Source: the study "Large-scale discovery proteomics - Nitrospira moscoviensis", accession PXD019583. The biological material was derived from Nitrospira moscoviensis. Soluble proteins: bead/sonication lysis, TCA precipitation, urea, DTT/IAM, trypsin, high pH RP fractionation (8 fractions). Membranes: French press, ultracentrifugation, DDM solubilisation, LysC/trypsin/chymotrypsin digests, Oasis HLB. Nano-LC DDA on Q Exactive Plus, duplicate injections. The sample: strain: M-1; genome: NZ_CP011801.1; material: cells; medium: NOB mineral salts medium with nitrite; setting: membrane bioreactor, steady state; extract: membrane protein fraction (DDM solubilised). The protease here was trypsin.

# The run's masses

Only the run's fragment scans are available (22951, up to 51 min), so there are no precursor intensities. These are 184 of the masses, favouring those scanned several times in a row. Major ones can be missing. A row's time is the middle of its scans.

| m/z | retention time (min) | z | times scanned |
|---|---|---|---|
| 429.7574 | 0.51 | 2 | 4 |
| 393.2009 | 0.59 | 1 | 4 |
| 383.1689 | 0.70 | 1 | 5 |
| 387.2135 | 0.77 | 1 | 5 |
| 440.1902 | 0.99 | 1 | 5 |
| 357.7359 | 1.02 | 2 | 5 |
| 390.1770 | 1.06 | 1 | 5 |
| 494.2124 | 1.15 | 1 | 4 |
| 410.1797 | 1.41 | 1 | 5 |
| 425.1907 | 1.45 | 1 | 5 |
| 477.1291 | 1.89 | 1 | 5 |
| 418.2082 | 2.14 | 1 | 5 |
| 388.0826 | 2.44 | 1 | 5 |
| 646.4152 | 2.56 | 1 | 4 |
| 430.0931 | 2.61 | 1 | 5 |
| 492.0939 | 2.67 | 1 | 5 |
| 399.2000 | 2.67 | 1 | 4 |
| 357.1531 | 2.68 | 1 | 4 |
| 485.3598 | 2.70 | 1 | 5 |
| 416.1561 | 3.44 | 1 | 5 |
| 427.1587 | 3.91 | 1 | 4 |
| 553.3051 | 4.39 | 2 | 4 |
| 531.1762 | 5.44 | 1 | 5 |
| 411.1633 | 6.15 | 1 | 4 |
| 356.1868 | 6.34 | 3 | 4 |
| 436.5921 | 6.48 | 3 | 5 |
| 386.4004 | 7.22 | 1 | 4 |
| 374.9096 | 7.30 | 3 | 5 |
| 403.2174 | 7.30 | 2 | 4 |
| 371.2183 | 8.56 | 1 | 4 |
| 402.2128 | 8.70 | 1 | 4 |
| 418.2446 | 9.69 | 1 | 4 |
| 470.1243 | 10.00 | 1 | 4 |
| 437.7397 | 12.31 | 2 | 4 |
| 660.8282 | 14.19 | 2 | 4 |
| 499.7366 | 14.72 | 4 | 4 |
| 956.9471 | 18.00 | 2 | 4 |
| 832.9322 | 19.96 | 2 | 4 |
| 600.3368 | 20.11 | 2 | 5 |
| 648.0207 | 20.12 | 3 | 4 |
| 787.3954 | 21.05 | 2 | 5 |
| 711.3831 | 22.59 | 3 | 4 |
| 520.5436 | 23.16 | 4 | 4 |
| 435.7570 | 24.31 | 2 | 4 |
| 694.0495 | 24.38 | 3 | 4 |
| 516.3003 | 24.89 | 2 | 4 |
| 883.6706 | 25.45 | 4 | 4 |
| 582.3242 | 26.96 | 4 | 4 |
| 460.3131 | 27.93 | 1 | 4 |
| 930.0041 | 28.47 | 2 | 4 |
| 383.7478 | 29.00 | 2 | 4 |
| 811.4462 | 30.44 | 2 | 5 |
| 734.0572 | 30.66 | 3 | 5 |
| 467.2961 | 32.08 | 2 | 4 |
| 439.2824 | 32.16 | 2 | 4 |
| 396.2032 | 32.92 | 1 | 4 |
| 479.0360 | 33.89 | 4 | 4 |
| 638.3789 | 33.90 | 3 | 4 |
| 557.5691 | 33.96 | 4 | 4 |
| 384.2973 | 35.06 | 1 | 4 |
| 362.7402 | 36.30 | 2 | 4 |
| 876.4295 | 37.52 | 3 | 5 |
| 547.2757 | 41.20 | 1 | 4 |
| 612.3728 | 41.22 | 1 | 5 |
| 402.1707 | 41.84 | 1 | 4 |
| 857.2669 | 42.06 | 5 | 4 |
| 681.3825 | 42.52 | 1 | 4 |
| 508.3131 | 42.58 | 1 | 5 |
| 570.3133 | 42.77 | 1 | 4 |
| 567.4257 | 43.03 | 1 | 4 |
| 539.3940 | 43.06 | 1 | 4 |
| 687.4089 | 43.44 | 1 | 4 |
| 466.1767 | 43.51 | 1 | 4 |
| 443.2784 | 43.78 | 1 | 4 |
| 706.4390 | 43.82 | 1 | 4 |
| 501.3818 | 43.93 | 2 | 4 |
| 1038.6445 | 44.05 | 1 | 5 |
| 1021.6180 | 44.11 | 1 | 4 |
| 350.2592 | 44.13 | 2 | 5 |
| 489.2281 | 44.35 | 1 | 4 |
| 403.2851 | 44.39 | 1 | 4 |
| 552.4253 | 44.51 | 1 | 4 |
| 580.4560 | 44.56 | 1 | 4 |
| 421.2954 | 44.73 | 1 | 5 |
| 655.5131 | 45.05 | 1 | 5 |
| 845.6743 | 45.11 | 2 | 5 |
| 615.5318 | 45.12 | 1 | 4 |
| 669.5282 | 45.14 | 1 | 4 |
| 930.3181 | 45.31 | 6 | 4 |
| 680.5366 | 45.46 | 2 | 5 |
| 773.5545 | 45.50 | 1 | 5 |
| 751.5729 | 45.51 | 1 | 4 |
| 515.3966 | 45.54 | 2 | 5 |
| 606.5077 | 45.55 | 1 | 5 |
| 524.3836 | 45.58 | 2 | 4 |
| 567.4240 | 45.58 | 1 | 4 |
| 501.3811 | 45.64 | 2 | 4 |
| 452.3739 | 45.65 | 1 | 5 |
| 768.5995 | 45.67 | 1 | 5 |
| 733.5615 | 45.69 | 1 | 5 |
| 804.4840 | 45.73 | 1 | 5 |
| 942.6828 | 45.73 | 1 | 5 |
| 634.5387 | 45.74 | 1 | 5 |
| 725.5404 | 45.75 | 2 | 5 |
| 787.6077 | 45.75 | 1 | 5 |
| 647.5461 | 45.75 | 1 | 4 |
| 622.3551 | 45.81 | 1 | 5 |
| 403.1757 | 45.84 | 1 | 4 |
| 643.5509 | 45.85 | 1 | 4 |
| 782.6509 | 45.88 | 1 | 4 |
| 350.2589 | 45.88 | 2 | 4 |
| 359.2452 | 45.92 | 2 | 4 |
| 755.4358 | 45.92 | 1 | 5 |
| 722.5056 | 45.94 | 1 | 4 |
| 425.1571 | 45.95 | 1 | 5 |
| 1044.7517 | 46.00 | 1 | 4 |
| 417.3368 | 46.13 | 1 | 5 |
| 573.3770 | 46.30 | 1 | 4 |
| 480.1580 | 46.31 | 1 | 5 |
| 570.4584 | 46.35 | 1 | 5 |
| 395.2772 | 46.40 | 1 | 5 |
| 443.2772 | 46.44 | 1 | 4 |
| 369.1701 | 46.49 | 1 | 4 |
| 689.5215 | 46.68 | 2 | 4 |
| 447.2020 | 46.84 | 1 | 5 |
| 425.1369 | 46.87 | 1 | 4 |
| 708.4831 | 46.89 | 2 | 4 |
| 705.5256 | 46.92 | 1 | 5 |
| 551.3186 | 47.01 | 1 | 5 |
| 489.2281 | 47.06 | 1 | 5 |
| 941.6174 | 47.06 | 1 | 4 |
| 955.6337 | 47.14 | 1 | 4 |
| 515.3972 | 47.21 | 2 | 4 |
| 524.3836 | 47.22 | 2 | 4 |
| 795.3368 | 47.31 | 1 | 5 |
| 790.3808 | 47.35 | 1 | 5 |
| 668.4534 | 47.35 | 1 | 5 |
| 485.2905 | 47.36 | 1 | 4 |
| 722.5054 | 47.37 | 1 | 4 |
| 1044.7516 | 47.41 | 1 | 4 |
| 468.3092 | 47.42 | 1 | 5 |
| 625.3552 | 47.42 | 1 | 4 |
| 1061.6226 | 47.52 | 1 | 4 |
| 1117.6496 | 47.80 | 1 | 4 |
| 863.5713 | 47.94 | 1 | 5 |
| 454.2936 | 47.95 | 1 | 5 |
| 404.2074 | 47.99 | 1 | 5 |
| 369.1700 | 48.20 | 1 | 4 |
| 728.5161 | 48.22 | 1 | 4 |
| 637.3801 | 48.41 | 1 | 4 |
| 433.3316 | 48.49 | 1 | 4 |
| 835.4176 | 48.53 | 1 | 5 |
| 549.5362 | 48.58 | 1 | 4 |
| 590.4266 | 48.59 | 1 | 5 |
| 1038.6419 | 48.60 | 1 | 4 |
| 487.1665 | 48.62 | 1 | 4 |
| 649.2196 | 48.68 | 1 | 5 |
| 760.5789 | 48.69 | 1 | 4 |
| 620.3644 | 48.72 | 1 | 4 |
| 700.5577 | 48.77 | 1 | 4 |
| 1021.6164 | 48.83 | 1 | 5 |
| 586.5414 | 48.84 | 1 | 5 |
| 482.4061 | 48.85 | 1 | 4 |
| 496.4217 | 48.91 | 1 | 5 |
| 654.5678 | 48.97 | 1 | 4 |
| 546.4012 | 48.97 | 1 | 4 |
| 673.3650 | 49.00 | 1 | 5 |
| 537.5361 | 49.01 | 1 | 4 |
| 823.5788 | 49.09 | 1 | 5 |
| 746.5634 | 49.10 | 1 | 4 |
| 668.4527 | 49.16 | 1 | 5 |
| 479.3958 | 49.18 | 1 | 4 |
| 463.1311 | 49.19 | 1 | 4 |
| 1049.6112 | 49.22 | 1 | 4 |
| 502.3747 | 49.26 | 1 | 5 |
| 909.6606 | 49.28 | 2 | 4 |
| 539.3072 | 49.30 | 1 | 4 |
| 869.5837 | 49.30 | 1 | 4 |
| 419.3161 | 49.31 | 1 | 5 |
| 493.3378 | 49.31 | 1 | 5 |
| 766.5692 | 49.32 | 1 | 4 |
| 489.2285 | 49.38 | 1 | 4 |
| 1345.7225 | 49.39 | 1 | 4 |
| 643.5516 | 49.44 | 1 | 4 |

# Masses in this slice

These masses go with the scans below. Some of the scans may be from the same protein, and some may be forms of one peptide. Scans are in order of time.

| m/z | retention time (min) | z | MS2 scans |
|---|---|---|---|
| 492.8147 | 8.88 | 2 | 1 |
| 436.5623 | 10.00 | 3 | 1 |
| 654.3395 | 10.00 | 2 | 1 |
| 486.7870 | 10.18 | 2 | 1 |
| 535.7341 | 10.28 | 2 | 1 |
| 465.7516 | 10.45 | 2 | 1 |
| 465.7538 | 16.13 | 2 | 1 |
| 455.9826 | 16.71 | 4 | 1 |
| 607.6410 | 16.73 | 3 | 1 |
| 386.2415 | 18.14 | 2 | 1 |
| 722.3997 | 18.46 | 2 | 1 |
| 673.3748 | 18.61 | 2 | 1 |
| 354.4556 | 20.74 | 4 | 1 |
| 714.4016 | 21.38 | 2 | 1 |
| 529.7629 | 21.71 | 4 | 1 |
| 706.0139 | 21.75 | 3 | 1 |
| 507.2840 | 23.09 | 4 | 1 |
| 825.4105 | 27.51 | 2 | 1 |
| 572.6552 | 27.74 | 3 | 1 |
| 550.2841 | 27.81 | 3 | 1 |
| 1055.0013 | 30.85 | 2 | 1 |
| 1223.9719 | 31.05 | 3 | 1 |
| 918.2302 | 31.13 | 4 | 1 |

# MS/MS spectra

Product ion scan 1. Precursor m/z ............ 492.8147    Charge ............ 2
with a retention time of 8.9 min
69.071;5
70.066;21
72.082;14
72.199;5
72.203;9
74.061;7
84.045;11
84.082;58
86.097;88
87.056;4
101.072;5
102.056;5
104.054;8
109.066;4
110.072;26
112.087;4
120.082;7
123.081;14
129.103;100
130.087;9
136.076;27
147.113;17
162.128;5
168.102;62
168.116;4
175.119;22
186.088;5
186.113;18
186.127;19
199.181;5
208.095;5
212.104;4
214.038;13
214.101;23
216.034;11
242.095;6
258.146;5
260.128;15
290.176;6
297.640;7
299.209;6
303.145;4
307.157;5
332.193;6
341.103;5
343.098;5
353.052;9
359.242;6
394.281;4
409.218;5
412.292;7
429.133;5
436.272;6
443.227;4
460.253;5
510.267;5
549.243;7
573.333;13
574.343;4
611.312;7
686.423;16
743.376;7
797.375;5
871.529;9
Peak labels:
* 147.113 = y1
* 332.193 = y3
* 460.253 = y4
* 573.333 = y5
* 686.423 = y6
* 871.529 = y8
* 436.272 = y8²⁺
* 299.209 = b3
* 412.292 = b4
* 129.103 = y1-H2O
* 130.087 = y1-NH3
* 258.146 = y2-NH3
* 443.227 = y4-NH3
* 394.281 = b4-H2O
* 84.045 = Q-NH3 immonium
* 84.082 = K-NH3 immonium
* 86.097 = L/I immonium
* 101.072 = Q immonium
Assignment: IGKLLQGQK - 0.99

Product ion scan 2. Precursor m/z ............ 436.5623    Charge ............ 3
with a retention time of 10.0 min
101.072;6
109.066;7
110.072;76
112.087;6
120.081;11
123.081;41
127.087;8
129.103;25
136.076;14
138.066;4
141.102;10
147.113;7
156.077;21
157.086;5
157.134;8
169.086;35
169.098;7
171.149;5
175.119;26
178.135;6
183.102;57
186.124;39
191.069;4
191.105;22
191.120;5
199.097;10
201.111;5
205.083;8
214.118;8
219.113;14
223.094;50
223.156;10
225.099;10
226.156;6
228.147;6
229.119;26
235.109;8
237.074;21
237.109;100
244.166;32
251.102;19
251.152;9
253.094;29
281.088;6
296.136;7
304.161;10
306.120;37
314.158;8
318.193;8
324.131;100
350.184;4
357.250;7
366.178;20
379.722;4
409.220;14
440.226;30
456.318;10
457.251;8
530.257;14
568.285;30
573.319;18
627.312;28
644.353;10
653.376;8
Peak labels:
* 175.119 = y1
* 304.161 = y2
* 530.257 = y4
* 627.312 = y5
* 314.158 = y5²⁺
* 228.147 = b2
* 440.226 = b4
* 568.285 = b5
* 101.072 = Q immonium
* 112.087 = R-NH3 immonium
Assignment: RAPDQIPPEER - 0.90

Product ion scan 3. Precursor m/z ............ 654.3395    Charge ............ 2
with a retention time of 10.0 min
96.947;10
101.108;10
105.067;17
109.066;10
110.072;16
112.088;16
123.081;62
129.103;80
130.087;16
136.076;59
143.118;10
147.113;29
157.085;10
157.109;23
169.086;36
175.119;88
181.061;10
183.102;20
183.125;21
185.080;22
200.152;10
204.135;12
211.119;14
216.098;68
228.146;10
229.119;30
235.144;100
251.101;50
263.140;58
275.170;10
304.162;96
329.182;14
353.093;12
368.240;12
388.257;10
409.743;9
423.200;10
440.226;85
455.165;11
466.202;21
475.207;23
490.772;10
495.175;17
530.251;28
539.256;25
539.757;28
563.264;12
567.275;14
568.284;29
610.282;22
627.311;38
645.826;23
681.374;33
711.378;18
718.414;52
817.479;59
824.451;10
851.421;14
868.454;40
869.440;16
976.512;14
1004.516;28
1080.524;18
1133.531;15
Same neutral mass as scan 2, in a different charge state and at about the same time. The peaks in common include scan 2's b2, b4, b5, y1, y2 and y5.
Peak labels:
* 175.119 = y1
* 304.162 = y2
* 627.311 = y5
* 868.454 = y7
* 1080.524 = y9
* 228.146 = b2
* 440.226 = b4
* 568.284 = b5
* 681.374 = b6
* 1004.516 = b9
* 157.109 = y1-H2O
* 610.282 = y5-NH3
* 851.421 = y7-NH3
* 211.119 = b2-NH3
* 423.200 = b4-NH3
* 200.152 = a2
* 645.826 = p-NH3²⁺
* 112.088 = R-NH3 immonium
Assignment: RAPDQIPPEER - 0.99

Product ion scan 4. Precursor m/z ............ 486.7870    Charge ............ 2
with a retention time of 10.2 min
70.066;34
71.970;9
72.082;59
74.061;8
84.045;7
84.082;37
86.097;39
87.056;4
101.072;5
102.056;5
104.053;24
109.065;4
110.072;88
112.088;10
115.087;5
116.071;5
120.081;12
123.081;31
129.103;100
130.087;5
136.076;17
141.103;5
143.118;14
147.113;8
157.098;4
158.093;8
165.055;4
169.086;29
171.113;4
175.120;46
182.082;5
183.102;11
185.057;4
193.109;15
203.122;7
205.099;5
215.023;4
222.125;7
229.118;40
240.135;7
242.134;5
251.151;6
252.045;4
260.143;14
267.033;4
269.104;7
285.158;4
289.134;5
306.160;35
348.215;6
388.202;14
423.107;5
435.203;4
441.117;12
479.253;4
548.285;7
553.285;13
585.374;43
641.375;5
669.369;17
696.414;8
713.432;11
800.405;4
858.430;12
Peak labels:
* 175.120 = y1
* 585.374 = y5
* 713.432 = y6
* 260.143 = b2
* 388.202 = b3
* 158.093 = y1-NH3
* 348.215 = y6-H2O²⁺
* 242.134 = b2-H2O
* 70.066 = P immonium
* 72.082 = V immonium
* 74.061 = T immonium
* 84.045 = Q-NH3 immonium
* 84.082 = K-NH3 immonium
* 86.097 = L/I immonium
* 101.072 = Q immonium
* 104.053 = M immonium
* 112.088 = R-NH3 immonium
Assignment: MKQPVTLR - 0.90

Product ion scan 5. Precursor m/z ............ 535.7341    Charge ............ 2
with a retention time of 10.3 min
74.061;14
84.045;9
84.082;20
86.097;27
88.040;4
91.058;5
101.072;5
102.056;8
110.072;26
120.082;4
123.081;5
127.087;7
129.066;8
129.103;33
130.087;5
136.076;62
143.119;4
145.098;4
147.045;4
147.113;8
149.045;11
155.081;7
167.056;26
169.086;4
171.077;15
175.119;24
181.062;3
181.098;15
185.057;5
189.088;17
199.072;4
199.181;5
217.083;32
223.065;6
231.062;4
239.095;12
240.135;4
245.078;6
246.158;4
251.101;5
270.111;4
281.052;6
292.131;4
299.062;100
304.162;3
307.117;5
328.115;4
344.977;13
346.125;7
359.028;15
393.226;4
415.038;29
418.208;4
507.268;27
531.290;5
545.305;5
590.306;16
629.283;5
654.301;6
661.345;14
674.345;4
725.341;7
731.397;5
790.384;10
Peak labels:
* 175.119 = y1
* 246.158 = y2
* 393.226 = y3
* 507.268 = y5
* 654.301 = y6
* 725.341 = y7
* 217.083 = b2
* 346.125 = b3
* 590.306 = y6-CH4SO
* 661.345 = y7-CH4SO
* 790.384 = y8-CH4SO
* 199.072 = b2-H2O
* 328.115 = b3-H2O
* 74.061 = a1
* 189.088 = a2
* 84.045 = E-H2O immonium
* 88.040 = D immonium
* 102.056 = E immonium
* 120.082 = F immonium
Assignment: TDEAM(ox)GGFAR - 0.99

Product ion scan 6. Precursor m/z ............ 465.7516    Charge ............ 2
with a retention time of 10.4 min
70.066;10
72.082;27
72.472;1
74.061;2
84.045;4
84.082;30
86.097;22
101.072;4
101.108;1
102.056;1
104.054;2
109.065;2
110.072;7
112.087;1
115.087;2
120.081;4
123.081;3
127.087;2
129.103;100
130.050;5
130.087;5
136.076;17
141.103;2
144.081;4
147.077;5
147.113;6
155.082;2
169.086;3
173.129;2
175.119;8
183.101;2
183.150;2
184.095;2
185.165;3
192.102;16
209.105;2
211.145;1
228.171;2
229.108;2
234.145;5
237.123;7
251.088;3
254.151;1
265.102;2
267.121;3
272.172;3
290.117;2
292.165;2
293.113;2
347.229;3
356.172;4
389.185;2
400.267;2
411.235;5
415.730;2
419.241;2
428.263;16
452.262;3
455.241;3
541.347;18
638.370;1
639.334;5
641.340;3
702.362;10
Peak labels:
* 147.113 = y1
* 234.145 = y2
* 347.229 = y3
* 639.334 = y5
* 292.165 = b2
* 129.103 = y1-H2O
* 130.087 = y1-NH3
* 84.045 = E-H2O immonium
* 84.082 = K-NH3 immonium
* 86.097 = L/I immonium
* 101.108 = K immonium
* 102.056 = E immonium
* 136.076 = Y immonium
Assignment: YKYELSK - 0.95

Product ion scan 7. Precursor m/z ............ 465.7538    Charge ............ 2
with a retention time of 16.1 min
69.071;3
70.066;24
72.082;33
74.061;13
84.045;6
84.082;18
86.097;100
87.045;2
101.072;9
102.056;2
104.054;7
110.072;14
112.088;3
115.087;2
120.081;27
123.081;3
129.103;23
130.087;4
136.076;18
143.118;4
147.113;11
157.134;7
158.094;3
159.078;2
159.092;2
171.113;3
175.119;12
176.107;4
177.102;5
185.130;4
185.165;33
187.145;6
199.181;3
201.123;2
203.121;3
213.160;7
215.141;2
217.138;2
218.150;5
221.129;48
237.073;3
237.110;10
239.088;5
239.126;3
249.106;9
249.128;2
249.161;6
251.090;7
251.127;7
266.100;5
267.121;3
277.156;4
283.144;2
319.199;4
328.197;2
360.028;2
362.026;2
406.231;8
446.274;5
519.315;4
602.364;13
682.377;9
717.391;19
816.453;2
Peak labels:
* 147.113 = y1
* 218.150 = y2
* 319.199 = y3
* 406.231 = y4
* 519.315 = y5
* 682.377 = y6
* 249.128 = b2
* 129.103 = y1-H2O
* 130.087 = y1-NH3
* 201.123 = y2-NH3
* 74.061 = a1
* 221.129 = a2
* 249.161 = int. YL-CO
* 277.156 = int. YL
* 84.082 = K-NH3 immonium
* 86.097 = L/I immonium
* 120.081 = F immonium
* 136.076 = Y immonium
Assignment: TFYLSTAK - 0.99

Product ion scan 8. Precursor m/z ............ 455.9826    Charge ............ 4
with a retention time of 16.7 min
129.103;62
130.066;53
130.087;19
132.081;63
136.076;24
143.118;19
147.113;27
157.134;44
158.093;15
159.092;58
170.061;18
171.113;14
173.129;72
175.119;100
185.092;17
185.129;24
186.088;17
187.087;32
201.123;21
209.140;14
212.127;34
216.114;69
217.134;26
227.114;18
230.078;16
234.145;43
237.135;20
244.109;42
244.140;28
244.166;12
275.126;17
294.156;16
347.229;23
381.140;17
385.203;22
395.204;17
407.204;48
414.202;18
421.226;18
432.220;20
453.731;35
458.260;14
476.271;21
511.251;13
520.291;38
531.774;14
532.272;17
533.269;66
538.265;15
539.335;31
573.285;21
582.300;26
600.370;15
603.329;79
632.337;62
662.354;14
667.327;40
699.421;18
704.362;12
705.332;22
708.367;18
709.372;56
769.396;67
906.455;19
Peak labels:
* 175.119 = y1
* 432.220 = y4
* 533.269 = y5
* 632.337 = y6
* 769.396 = y7
* 385.203 = y7²⁺
* 906.455 = y8
* 453.731 = y8²⁺
* 531.774 = y10²⁺
* 582.300 = y11²⁺
* 704.362 = y13²⁺
* 185.129 = b2
* 414.202 = b4
* 511.251 = b5
* 158.093 = y1-NH3
* 157.134 = a2
* 294.156 = int. GVH
* 395.204 = int. TGVH
* 532.272 = y10²⁺ isotope
Assignment: LANDPFTGVHHVTAADR - 0.99

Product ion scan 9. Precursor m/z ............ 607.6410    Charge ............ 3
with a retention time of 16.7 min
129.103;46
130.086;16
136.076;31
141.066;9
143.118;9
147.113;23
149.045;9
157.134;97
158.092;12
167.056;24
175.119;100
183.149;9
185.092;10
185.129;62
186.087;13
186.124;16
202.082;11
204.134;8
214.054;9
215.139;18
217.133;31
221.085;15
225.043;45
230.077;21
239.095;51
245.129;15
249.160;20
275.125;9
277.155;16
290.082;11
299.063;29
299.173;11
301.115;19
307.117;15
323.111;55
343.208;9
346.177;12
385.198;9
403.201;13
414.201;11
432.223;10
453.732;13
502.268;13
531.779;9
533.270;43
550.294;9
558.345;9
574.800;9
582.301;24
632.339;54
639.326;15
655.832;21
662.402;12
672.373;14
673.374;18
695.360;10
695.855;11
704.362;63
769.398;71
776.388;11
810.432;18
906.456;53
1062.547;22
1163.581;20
Same neutral mass as scan 8, at another charge and at about the same time. Recurring here: scan 8's y5, y6, y7, y8, y8²⁺, y10²⁺, y11²⁺ and y13²⁺.
Peak labels:
* 175.119 = y1
* 432.223 = y4
* 533.270 = y5
* 632.339 = y6
* 769.398 = y7
* 906.456 = y8
* 453.732 = y8²⁺
* 1062.547 = y10
* 531.779 = y10²⁺
* 582.301 = y11²⁺
* 655.832 = y12²⁺
* 704.362 = y13²⁺
* 185.129 = b2
* 299.173 = b3
* 414.201 = b4
* 158.092 = y1-NH3
* 695.855 = y13-NH3²⁺
* 157.134 = a2
* 186.087 = int. AN
* 202.082 = int. ND-CO
* 217.133 = int. PF-CO
* 230.077 = int. ND
* 245.129 = int. PF
* 275.125 = int. HH
* 301.115 = int. AND
* 346.177 = int. PFT
* 403.201 = int. PFTG
* 502.268 = int. PFTGV
* 639.326 = int. PFTGVH
Assignment: LANDPFTGVHHVTAADR - 0.99

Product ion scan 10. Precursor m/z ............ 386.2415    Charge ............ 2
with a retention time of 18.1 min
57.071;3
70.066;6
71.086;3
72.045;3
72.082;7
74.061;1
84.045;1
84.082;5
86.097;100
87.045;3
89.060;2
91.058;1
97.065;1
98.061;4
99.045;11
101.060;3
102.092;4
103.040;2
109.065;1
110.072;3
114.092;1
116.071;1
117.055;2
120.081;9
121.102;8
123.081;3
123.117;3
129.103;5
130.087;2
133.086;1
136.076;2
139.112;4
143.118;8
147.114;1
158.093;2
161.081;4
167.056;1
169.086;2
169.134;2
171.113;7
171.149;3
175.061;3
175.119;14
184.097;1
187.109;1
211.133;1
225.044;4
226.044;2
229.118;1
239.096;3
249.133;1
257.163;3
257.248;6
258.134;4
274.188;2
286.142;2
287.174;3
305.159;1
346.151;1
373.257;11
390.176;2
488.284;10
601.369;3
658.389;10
Peak labels:
* 175.119 = y1
* 274.188 = y2
* 373.257 = y3
* 488.284 = y4
* 601.369 = y5
* 658.389 = y6
* 171.113 = b2
* 158.093 = y1-NH3
* 257.163 = y2-NH3
* 143.118 = a2
* 229.118 = int. LD
* 286.142 = int. GLD
* 72.082 = V immonium
* 86.097 = L/I immonium
Assignment: LGLDVVR - 0.99

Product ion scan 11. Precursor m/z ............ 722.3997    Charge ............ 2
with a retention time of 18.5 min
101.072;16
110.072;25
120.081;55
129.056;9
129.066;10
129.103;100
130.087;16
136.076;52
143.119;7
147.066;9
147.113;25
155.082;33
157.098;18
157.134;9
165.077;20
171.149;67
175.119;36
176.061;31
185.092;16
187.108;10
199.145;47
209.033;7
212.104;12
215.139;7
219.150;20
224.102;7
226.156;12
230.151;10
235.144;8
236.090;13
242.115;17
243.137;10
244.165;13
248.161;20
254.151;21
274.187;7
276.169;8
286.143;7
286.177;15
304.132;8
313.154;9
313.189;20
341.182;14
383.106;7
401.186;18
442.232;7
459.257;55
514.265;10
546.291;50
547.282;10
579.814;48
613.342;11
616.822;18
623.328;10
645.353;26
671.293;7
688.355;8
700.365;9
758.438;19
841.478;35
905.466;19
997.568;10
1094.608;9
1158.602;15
Peak labels:
* 147.113 = y1
* 248.161 = y2
* 459.257 = y4
* 546.291 = y5
* 645.353 = y6
* 758.438 = y7
* 905.466 = y8
* 1158.602 = y11
* 579.814 = y11²⁺
* 623.328 = y12²⁺
* 199.145 = b2
* 286.177 = b3
* 129.103 = y1-H2O
* 130.087 = y1-NH3
* 230.151 = y2-H2O
* 442.232 = y4-NH3
* 841.478 = y8-CH4SO
* 997.568 = y10-CH4SO
* 171.149 = a2
* 224.102 = int. SPG-H2O
* 242.115 = int. SPG
* 254.151 = int. PGV
* 304.132 = int. GVM(ox)
* 313.154 = int. PNT
* 341.182 = int. VSPG
* 401.186 = int. PGVM(ox)
* 613.342 = int. PGVM(ox)IV
Assignment: VVSPGVM(ox)IVSPNTK - 0.99

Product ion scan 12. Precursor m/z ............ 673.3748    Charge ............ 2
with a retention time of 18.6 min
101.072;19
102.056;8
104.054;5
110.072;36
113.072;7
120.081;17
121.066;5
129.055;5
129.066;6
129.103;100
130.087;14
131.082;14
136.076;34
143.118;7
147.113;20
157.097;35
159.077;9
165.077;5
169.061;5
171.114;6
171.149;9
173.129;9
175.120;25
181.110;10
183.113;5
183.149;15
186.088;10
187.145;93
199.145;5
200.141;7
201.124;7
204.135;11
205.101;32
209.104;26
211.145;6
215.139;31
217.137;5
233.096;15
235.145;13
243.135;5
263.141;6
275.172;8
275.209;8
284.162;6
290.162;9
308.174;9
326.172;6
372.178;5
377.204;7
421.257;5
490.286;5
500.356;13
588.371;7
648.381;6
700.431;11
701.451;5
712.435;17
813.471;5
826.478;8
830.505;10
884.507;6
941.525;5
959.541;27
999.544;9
Peak labels: nothing assigned
Assignment: unidentified

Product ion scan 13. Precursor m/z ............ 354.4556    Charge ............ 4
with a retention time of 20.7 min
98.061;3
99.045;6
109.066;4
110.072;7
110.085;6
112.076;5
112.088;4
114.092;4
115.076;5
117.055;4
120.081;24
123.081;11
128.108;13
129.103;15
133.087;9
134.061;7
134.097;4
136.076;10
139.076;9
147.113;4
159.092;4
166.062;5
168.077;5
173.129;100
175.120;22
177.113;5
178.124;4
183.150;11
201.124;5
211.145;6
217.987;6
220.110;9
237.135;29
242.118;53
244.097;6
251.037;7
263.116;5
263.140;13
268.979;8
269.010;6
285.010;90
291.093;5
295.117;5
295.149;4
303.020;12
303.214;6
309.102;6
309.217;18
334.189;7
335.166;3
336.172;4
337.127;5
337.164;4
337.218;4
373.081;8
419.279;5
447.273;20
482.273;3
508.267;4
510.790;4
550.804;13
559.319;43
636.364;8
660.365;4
Peak labels:
* 175.120 = y1
* 508.267 = y3
* 636.364 = y4
* 510.790 = y7²⁺
* 559.319 = y8²⁺
* 201.124 = b2
* 550.804 = y8-NH3²⁺
* 173.129 = a2
* 482.273 = int. PLRD
* 112.088 = R-NH3 immonium
* 120.081 = F immonium
* 159.092 = W immonium
Assignment: SIPPLRDKFWR - 0.99

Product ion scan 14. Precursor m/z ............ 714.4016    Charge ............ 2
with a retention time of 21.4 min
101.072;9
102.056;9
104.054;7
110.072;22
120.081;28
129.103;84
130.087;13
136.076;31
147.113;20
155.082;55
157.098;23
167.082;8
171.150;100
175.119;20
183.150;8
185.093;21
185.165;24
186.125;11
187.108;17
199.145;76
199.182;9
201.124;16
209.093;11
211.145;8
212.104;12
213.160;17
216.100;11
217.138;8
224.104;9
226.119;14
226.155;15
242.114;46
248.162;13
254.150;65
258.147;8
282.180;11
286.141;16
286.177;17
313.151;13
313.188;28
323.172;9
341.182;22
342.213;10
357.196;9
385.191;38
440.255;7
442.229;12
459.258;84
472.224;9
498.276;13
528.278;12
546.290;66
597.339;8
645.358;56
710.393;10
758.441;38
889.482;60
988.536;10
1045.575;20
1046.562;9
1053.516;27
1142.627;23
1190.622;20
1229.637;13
Relative to scan 11, the neutral mass is about 16.00 Da lighter. Shared peaks include that scan's b2, b3, y1, y2, y4, y5, y6 and y7. Moved by the same mass: scan 11's y8 to 889.482, y11 to 1142.627.
Peak labels:
* 147.113 = y1
* 248.162 = y2
* 459.258 = y4
* 546.290 = y5
* 645.358 = y6
* 758.441 = y7
* 889.482 = y8
* 1045.575 = y10
* 1142.627 = y11
* 199.145 = b2
* 286.177 = b3
* 440.255 = b5
* 129.103 = y1-H2O
* 130.087 = y1-NH3
* 442.229 = y4-NH3
* 528.278 = y5-H2O
* 171.150 = a2
* 155.082 = int. PG
* 157.098 = int. GV
* 167.082 = int. SP-H2O
* 185.093 = int. SP
* 185.165 = int. IV-CO
* 187.108 = int. VS
* 212.104 = int. PN
* 213.160 = int. IV
* 216.100 = int. NT
* 224.104 = int. SPG-H2O
* 242.114 = int. SPG
* 254.150 = int. PGV
* 313.151 = int. PNT
* 341.182 = int. VSPG
* 385.191 = int. PGVM
* 498.276 = int. PGVMI
* 104.054 = M immonium
Assignment: VVSPGVMIVSPNTK - 0.99

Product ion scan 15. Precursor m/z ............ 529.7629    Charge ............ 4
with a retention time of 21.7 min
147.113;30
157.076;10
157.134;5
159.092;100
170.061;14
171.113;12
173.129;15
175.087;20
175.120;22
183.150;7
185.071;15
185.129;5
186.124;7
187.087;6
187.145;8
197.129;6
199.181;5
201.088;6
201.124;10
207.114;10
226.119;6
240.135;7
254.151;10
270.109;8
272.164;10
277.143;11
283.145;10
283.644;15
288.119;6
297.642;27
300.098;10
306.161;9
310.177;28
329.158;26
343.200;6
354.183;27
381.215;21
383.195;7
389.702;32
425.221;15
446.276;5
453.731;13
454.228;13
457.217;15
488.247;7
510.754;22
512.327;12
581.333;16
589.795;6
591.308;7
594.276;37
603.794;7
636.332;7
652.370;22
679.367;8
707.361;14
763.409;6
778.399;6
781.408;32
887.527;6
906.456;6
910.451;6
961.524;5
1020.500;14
Peak labels:
* 147.113 = y1
* 310.177 = y2
* 381.215 = y3
* 581.333 = y5
* 652.370 = y6
* 781.408 = y7
* 910.451 = y8
* 329.158 = b3
* 457.217 = b4
* 594.276 = b5
* 297.642 = b5²⁺
* 707.361 = b6
* 354.183 = b6²⁺
* 778.399 = b7
* 389.702 = b7²⁺
* 425.221 = b8²⁺
* 906.456 = b9
* 453.731 = b9²⁺
* 1020.500 = b10
* 510.754 = b10²⁺
* 603.794 = b11²⁺
* 679.367 = a6
* 157.134 = int. LA-CO
* 173.129 = int. SL-CO
* 185.129 = int. LA
* 201.088 = int. EA
* 201.124 = int. SL
* 270.109 = int. EAS-H2O
* 288.119 = int. EAS
* 343.200 = int. ASLA
* 159.092 = W immonium
Assignment: RGDQHLAAGNWEEASLAYK - 0.99

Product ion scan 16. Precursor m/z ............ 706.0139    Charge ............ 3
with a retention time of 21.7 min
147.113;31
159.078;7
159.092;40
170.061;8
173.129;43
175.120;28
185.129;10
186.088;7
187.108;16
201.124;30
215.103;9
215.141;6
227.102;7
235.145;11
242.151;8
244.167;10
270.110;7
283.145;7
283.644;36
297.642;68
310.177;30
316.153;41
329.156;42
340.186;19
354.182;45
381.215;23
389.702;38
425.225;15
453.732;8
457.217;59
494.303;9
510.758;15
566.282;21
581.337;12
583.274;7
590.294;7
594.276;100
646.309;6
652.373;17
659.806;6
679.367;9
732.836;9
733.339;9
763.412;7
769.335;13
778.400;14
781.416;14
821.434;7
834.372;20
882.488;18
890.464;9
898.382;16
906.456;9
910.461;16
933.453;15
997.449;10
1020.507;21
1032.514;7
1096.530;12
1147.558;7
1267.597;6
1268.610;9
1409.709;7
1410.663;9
Same neutral mass as scan 15, at another charge and at about the same time. The peaks in common include that scan's b10²⁺, y1, y2, y3, y5, y6, y7 and y8.
Peak labels:
* 147.113 = y1
* 310.177 = y2
* 381.215 = y3
* 494.303 = y4
* 581.337 = y5
* 652.373 = y6
* 781.416 = y7
* 910.461 = y8
* 1096.530 = y9
* 1267.597 = y11
* 329.156 = b3
* 457.217 = b4
* 594.276 = b5
* 297.642 = b5²⁺
* 354.182 = b6²⁺
* 778.400 = b7
* 389.702 = b7²⁺
* 425.225 = b8²⁺
* 906.456 = b9
* 453.732 = b9²⁺
* 1020.507 = b10
* 510.758 = b10²⁺
* 732.836 = b13²⁺
* 763.412 = y7-H2O
* 659.806 = b12-NH3²⁺
* 566.282 = a5
* 159.078 = int. AS
* 173.129 = int. SL-CO
* 185.129 = int. LA
* 201.124 = int. SL
* 159.092 = W immonium
* 733.339 = b13²⁺ isotope
* 1268.610 = y11 isotope
Assignment: RGDQHLAAGNWEEASLAYK - 0.99

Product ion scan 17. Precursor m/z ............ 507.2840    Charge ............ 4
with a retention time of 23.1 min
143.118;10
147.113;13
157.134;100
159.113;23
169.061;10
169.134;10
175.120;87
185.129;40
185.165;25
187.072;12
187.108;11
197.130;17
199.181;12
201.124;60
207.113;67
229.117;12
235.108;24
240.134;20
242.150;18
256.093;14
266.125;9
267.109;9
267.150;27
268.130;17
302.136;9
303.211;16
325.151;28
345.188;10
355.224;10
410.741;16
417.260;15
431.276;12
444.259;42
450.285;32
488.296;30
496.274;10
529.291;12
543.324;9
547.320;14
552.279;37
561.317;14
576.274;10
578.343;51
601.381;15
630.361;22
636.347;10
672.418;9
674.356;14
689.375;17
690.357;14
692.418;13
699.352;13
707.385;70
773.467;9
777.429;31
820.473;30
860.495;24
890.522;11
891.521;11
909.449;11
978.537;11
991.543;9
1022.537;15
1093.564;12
Peak labels:
* 175.120 = y1
* 303.211 = y2
* 450.285 = y3
* 578.343 = y4
* 707.385 = y5
* 891.521 = y7
* 978.537 = y8
* 1093.564 = y9
* 185.129 = b2
* 692.418 = b6
* 820.473 = b7
* 410.741 = b7²⁺
* 561.317 = y4-NH3
* 689.375 = y5-H2O
* 690.357 = y5-NH3
* 345.188 = y5-H2O²⁺
* 157.134 = a2
Assignment: ALLKEHQIDSAIEQFKR - 0.99

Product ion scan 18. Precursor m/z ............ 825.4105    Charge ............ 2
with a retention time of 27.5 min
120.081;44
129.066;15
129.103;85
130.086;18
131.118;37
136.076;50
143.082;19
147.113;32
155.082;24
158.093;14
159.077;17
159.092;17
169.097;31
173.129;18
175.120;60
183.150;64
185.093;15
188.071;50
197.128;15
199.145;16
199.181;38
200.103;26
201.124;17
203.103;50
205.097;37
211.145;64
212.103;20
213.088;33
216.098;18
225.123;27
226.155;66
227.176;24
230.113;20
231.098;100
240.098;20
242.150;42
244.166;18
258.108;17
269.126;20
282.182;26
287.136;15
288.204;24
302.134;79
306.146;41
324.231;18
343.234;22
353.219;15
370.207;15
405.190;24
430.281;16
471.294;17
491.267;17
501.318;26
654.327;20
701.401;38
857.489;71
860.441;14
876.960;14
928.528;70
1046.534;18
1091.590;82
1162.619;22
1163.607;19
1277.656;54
Peak labels:
* 175.120 = y1
* 430.281 = y4
* 501.318 = y5
* 701.401 = y7
* 857.489 = y9
* 928.528 = y10
* 1091.590 = y11
* 1162.619 = y12
* 1277.656 = y13
* 231.098 = b2
* 302.134 = b3
* 158.093 = y1-NH3
* 213.088 = b2-H2O
* 203.103 = a2
* 258.108 = int. AAN(deam)
* 306.146 = int. AYA
* 136.076 = Y immonium
Assignment: TEAAN(deam)AYAGVAEAALAR - 0.95

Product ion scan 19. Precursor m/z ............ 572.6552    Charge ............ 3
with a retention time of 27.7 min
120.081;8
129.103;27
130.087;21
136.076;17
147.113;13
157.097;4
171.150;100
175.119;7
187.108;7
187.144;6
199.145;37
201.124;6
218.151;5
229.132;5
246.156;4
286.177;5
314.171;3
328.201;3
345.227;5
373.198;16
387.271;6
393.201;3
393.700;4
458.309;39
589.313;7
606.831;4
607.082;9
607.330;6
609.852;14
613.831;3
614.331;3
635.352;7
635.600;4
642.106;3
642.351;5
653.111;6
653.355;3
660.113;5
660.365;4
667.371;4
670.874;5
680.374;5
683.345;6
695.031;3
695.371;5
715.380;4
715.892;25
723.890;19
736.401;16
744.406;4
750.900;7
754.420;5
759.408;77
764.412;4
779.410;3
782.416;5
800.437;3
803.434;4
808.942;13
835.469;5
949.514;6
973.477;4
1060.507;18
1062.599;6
Peak labels:
* 147.113 = y1
* 589.313 = y10²⁺
* 667.371 = y12²⁺
* 715.892 = y13²⁺
* 759.408 = y14²⁺
* 808.942 = y15²⁺
* 199.145 = b2
* 286.177 = b3
* 129.103 = y1-H2O
* 130.087 = y1-NH3
* 750.900 = y14-NH3²⁺
* 800.437 = y15-NH3²⁺
* 171.150 = a2
* 157.097 = int. GV
* 187.108 = int. VS
Assignment: VVSPGVM(diox)IVSPNTKQK - 0.40; or something unlisted - 0.60

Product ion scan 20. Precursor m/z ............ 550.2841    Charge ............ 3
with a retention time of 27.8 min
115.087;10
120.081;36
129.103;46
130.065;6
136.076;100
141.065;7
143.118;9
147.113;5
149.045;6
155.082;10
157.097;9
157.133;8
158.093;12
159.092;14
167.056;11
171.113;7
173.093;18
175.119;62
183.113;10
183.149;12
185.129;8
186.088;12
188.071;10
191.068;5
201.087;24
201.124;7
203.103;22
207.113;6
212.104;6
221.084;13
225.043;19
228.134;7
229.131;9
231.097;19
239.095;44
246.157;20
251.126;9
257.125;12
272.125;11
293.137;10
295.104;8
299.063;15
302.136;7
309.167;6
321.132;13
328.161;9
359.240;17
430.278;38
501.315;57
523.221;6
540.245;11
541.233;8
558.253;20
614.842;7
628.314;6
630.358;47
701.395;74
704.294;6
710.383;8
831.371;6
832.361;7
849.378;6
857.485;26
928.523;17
Against scan 18, this peptide measures about 0.98 Da lighter. Recurring here: that scan's b2, b3, y1, y4, y5, y7, y9 and y10.
Peak labels:
* 175.119 = y1
* 246.157 = y2
* 359.240 = y3
* 430.278 = y4
* 501.315 = y5
* 630.358 = y6
* 701.395 = y7
* 857.485 = y9
* 928.523 = y10
* 231.097 = b2
* 302.136 = b3
* 558.253 = b6
* 849.378 = b9
* 158.093 = y1-NH3
* 229.131 = y2-NH3
* 540.245 = b6-H2O
* 704.294 = b7-NH3
* 831.371 = b9-H2O
* 203.103 = a2
* 129.103 = int. GV-CO
* 143.118 = int. VA-CO
* 157.097 = int. GV
* 157.133 = int. AL-CO
* 171.113 = int. VA
* 173.093 = int. EA-CO
* 185.129 = int. AL
* 186.088 = int. AN
* 201.087 = int. EA
* 228.134 = int. AGV
* 257.125 = int. AAN
* 272.125 = int. EAA
* 328.161 = int. AANA
* 136.076 = Y immonium
Assignment: TEAANAYAGVAEAALAR - 0.99

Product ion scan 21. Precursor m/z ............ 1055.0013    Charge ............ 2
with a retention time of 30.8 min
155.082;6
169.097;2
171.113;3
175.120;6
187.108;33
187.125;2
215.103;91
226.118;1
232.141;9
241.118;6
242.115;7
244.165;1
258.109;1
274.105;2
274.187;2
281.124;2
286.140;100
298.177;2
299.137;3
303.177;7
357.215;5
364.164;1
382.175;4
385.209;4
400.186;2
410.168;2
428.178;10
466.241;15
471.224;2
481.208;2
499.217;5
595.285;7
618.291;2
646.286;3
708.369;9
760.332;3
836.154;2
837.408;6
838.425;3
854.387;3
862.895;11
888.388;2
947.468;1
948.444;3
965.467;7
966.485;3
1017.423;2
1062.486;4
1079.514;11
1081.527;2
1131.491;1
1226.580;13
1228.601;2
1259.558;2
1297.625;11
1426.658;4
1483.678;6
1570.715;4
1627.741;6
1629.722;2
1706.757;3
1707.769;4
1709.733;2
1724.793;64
Peak labels:
* 175.120 = y1
* 232.141 = y2
* 303.177 = y3
* 466.241 = y4
* 595.285 = y5
* 708.369 = y6
* 837.408 = y7
* 965.467 = y8
* 1079.514 = y9
* 1226.580 = y10
* 1297.625 = y11
* 1426.658 = y12
* 1483.678 = y13
* 1570.715 = y14
* 1627.741 = y15
* 1724.793 = y16
* 862.895 = y16²⁺
* 215.103 = b2
* 286.140 = b3
* 385.209 = b4
* 947.468 = y8-H2O
* 948.444 = y8-NH3
* 1062.486 = y9-NH3
* 1707.769 = y16-NH3
* 854.387 = y16-NH3²⁺
* 187.108 = a2
* 357.215 = a4
* 155.082 = int. PG
* 171.113 = int. VA
* 242.115 = int. PGS
* 258.109 = int. QE
* 274.105 = int. SGE
* 299.137 = int. PGSG
* 428.178 = int. PGSGE
* 499.217 = int. PGSGEA
Assignment: DVAVPGSGEAFNQELEYAGR - 0.99

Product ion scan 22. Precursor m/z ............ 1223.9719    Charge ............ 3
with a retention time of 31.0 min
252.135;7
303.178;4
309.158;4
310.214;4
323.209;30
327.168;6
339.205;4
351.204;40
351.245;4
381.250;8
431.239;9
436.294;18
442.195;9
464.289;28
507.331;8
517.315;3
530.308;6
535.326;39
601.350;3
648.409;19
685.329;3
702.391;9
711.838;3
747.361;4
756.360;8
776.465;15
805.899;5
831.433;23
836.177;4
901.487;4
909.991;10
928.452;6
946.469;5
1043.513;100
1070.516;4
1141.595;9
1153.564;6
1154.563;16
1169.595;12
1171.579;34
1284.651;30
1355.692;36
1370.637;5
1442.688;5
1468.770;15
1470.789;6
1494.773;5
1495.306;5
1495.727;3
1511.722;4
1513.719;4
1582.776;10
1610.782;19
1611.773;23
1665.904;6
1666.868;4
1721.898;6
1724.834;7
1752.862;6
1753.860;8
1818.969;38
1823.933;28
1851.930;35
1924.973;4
Peak labels:
* 303.178 = y3
* 431.239 = y4
* 530.308 = y5
* 601.350 = y6
* 702.391 = y7
* 831.433 = y8
* 946.469 = y9
* 1043.513 = y10
* 1171.579 = y11
* 1284.651 = y12
* 1355.692 = y13
* 1468.770 = y14
* 1721.898 = y17
* 1818.969 = y18
* 909.991 = y18²⁺
* 339.205 = b4
* 1495.727 = b17
* 1610.782 = b18
* 805.899 = b18²⁺
* 1752.862 = b20
* 1851.930 = b21
* 928.452 = y9-H2O
* 1153.564 = y11-H2O
* 1154.563 = y11-NH3
* 901.487 = y18-NH3²⁺
* 1582.776 = a18
* 1823.933 = a21
* 252.135 = int. PGP
* 310.214 = int. PVL
* 327.168 = int. PAGT
* 351.204 = int. VPGP
* 381.250 = int. PVLA
* 442.195 = int. PAGTN(deam)
* 464.289 = int. PGPVL
* 535.326 = int. PGPVLA
* 1611.773 = b18 isotope
* 1753.860 = b20 isotope
Assignment: GALPAGTN(deam)GSAGSRPLSDAAVPGPVLAIQPDETAVQAGR - 0.90

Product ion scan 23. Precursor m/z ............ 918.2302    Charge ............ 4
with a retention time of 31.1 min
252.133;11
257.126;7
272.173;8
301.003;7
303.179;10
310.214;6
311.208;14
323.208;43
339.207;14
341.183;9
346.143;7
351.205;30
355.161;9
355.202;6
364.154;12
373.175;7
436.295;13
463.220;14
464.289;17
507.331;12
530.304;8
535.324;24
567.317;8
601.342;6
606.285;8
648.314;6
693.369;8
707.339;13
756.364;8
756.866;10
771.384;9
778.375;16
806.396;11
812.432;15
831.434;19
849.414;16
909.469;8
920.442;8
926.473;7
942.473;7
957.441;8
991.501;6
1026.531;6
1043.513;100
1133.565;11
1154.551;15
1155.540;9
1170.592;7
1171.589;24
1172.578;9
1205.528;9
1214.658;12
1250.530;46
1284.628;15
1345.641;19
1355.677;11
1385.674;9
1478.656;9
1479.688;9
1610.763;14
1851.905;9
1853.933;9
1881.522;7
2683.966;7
Same neutral mass as scan 22, in a different charge state and at about the same time. Recurring here: that scan's b21, y3, y5, y6, y8, y10, y11 and y13.
Peak labels:
* 303.179 = y3
* 530.304 = y5
* 601.342 = y6
* 831.434 = y8
* 1043.513 = y10
* 1171.589 = y11
* 1355.677 = y13
* 339.207 = b4
* 648.314 = b15²⁺
* 1610.763 = b18
* 1851.905 = b21
* 926.473 = b21²⁺
* 1154.551 = y11-NH3
* 311.208 = a4
* 252.133 = int. PGP
* 257.126 = int. QAG
* 310.214 = int. PVL
* 351.205 = int. VPGP
* 464.289 = int. PGPVL
* 535.324 = int. PGPVLA
Assignment: GALPAGTN(deam)GSAGSRPLSDAAVPGPVLAIQPDETAVQAGR - 0.70; or something unlisted - 0.30

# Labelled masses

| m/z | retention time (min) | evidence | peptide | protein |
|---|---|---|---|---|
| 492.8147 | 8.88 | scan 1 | IGKLLQGQK | sdhA |
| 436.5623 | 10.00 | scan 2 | RAPDQIPPEER | sdhA |
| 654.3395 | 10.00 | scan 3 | RAPDQIPPEER | sdhA |
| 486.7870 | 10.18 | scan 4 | MKQPVTLR | Putative General secretion pathway protein D (A0A0K2GFN2) |
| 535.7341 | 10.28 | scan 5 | TDEAM(ox)GGFAR | Putative General secretion pathway protein D (A0A0K2GFN2) |
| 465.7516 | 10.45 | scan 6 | YKYELSK | infC |
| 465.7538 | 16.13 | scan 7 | TFYLSTAK | Putative General secretion pathway protein D (A0A0K2GFN2) |
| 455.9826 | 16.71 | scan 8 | LANDPFTGVHHVTAADR | Putative Small-conductance mechanosensitive channel MscS (A0A0K2GEC1) |
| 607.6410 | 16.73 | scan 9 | LANDPFTGVHHVTAADR | Putative Small-conductance mechanosensitive channel MscS (A0A0K2GEC1) |
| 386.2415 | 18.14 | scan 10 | LGLDVVR | sdhA |
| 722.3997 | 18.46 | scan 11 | VVSPGVM(ox)IVSPNTK | Putative General secretion pathway protein D (A0A0K2GFN2) |
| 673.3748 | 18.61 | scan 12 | unknown | - |
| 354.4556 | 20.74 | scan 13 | SIPPLRDKFWR | sdhA |
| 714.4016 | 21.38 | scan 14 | VVSPGVMIVSPNTK | Putative General secretion pathway protein D (A0A0K2GFN2) |
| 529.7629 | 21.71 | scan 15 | RGDQHLAAGNWEEASLAYK | Putative General secretion pathway protein D (A0A0K2GFN2) |
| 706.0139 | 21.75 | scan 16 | RGDQHLAAGNWEEASLAYK | Putative General secretion pathway protein D (A0A0K2GFN2) |
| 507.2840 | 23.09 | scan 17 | ALLKEHQIDSAIEQFKR | Putative General secretion pathway protein D (A0A0K2GFN2) |
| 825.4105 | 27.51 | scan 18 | TEAAN(deam)AYAGVAEAALAR | Putative Small-conductance mechanosensitive channel MscS (A0A0K2GEC1) |
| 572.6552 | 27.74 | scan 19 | VVSPGVM(diox)IVSPNTKQK (only a guess) | Putative General secretion pathway protein D (A0A0K2GFN2), if the peptide is right |
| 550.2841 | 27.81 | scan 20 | TEAANAYAGVAEAALAR | Putative Small-conductance mechanosensitive channel MscS (A0A0K2GEC1) |
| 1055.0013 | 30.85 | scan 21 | DVAVPGSGEAFNQELEYAGR | sdhA |
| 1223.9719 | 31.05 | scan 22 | GALPAGTN(deam)GSAGSRPLSDAAVPGPVLAIQPDETAVQAGR | Putative General secretion pathway protein D (A0A0K2GFN2) |
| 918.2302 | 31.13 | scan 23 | GALPAGTN(deam)GSAGSRPLSDAAVPGPVLAIQPDETAVQAGR (uncertain) | Putative General secretion pathway protein D (A0A0K2GFN2), if the peptide is right |

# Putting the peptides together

- Scans 1, 2, 3, 10, 13 and 21: 5 peptides of succinate dehydrogenase (sdhA, A0A0K2GJI6). These scans cover residues 303-313, 365-371, 486-494 and 528-558 of its 636 residues.
- Scans 4, 5, 7, 11, 14, 15, 16, 17 and 22: 7 peptides of Putative General secretion pathway protein D (NITMOv2_3369, A0A0K2GFN2). These scans cover residues 38-56, 89-105, 145-154, 185-192, 250-263, 276-283 and 632-670 of its 770 residues. Scans 19 and 23 may belong here too.
- Scans 8, 9, 18 and 20: 2 peptides of Putative Small-conductance mechanosensitive channel MscS (NITMOv2_2519, A0A0K2GEC1). These scans cover residues 71-87 and 116-132 of its 554 residues.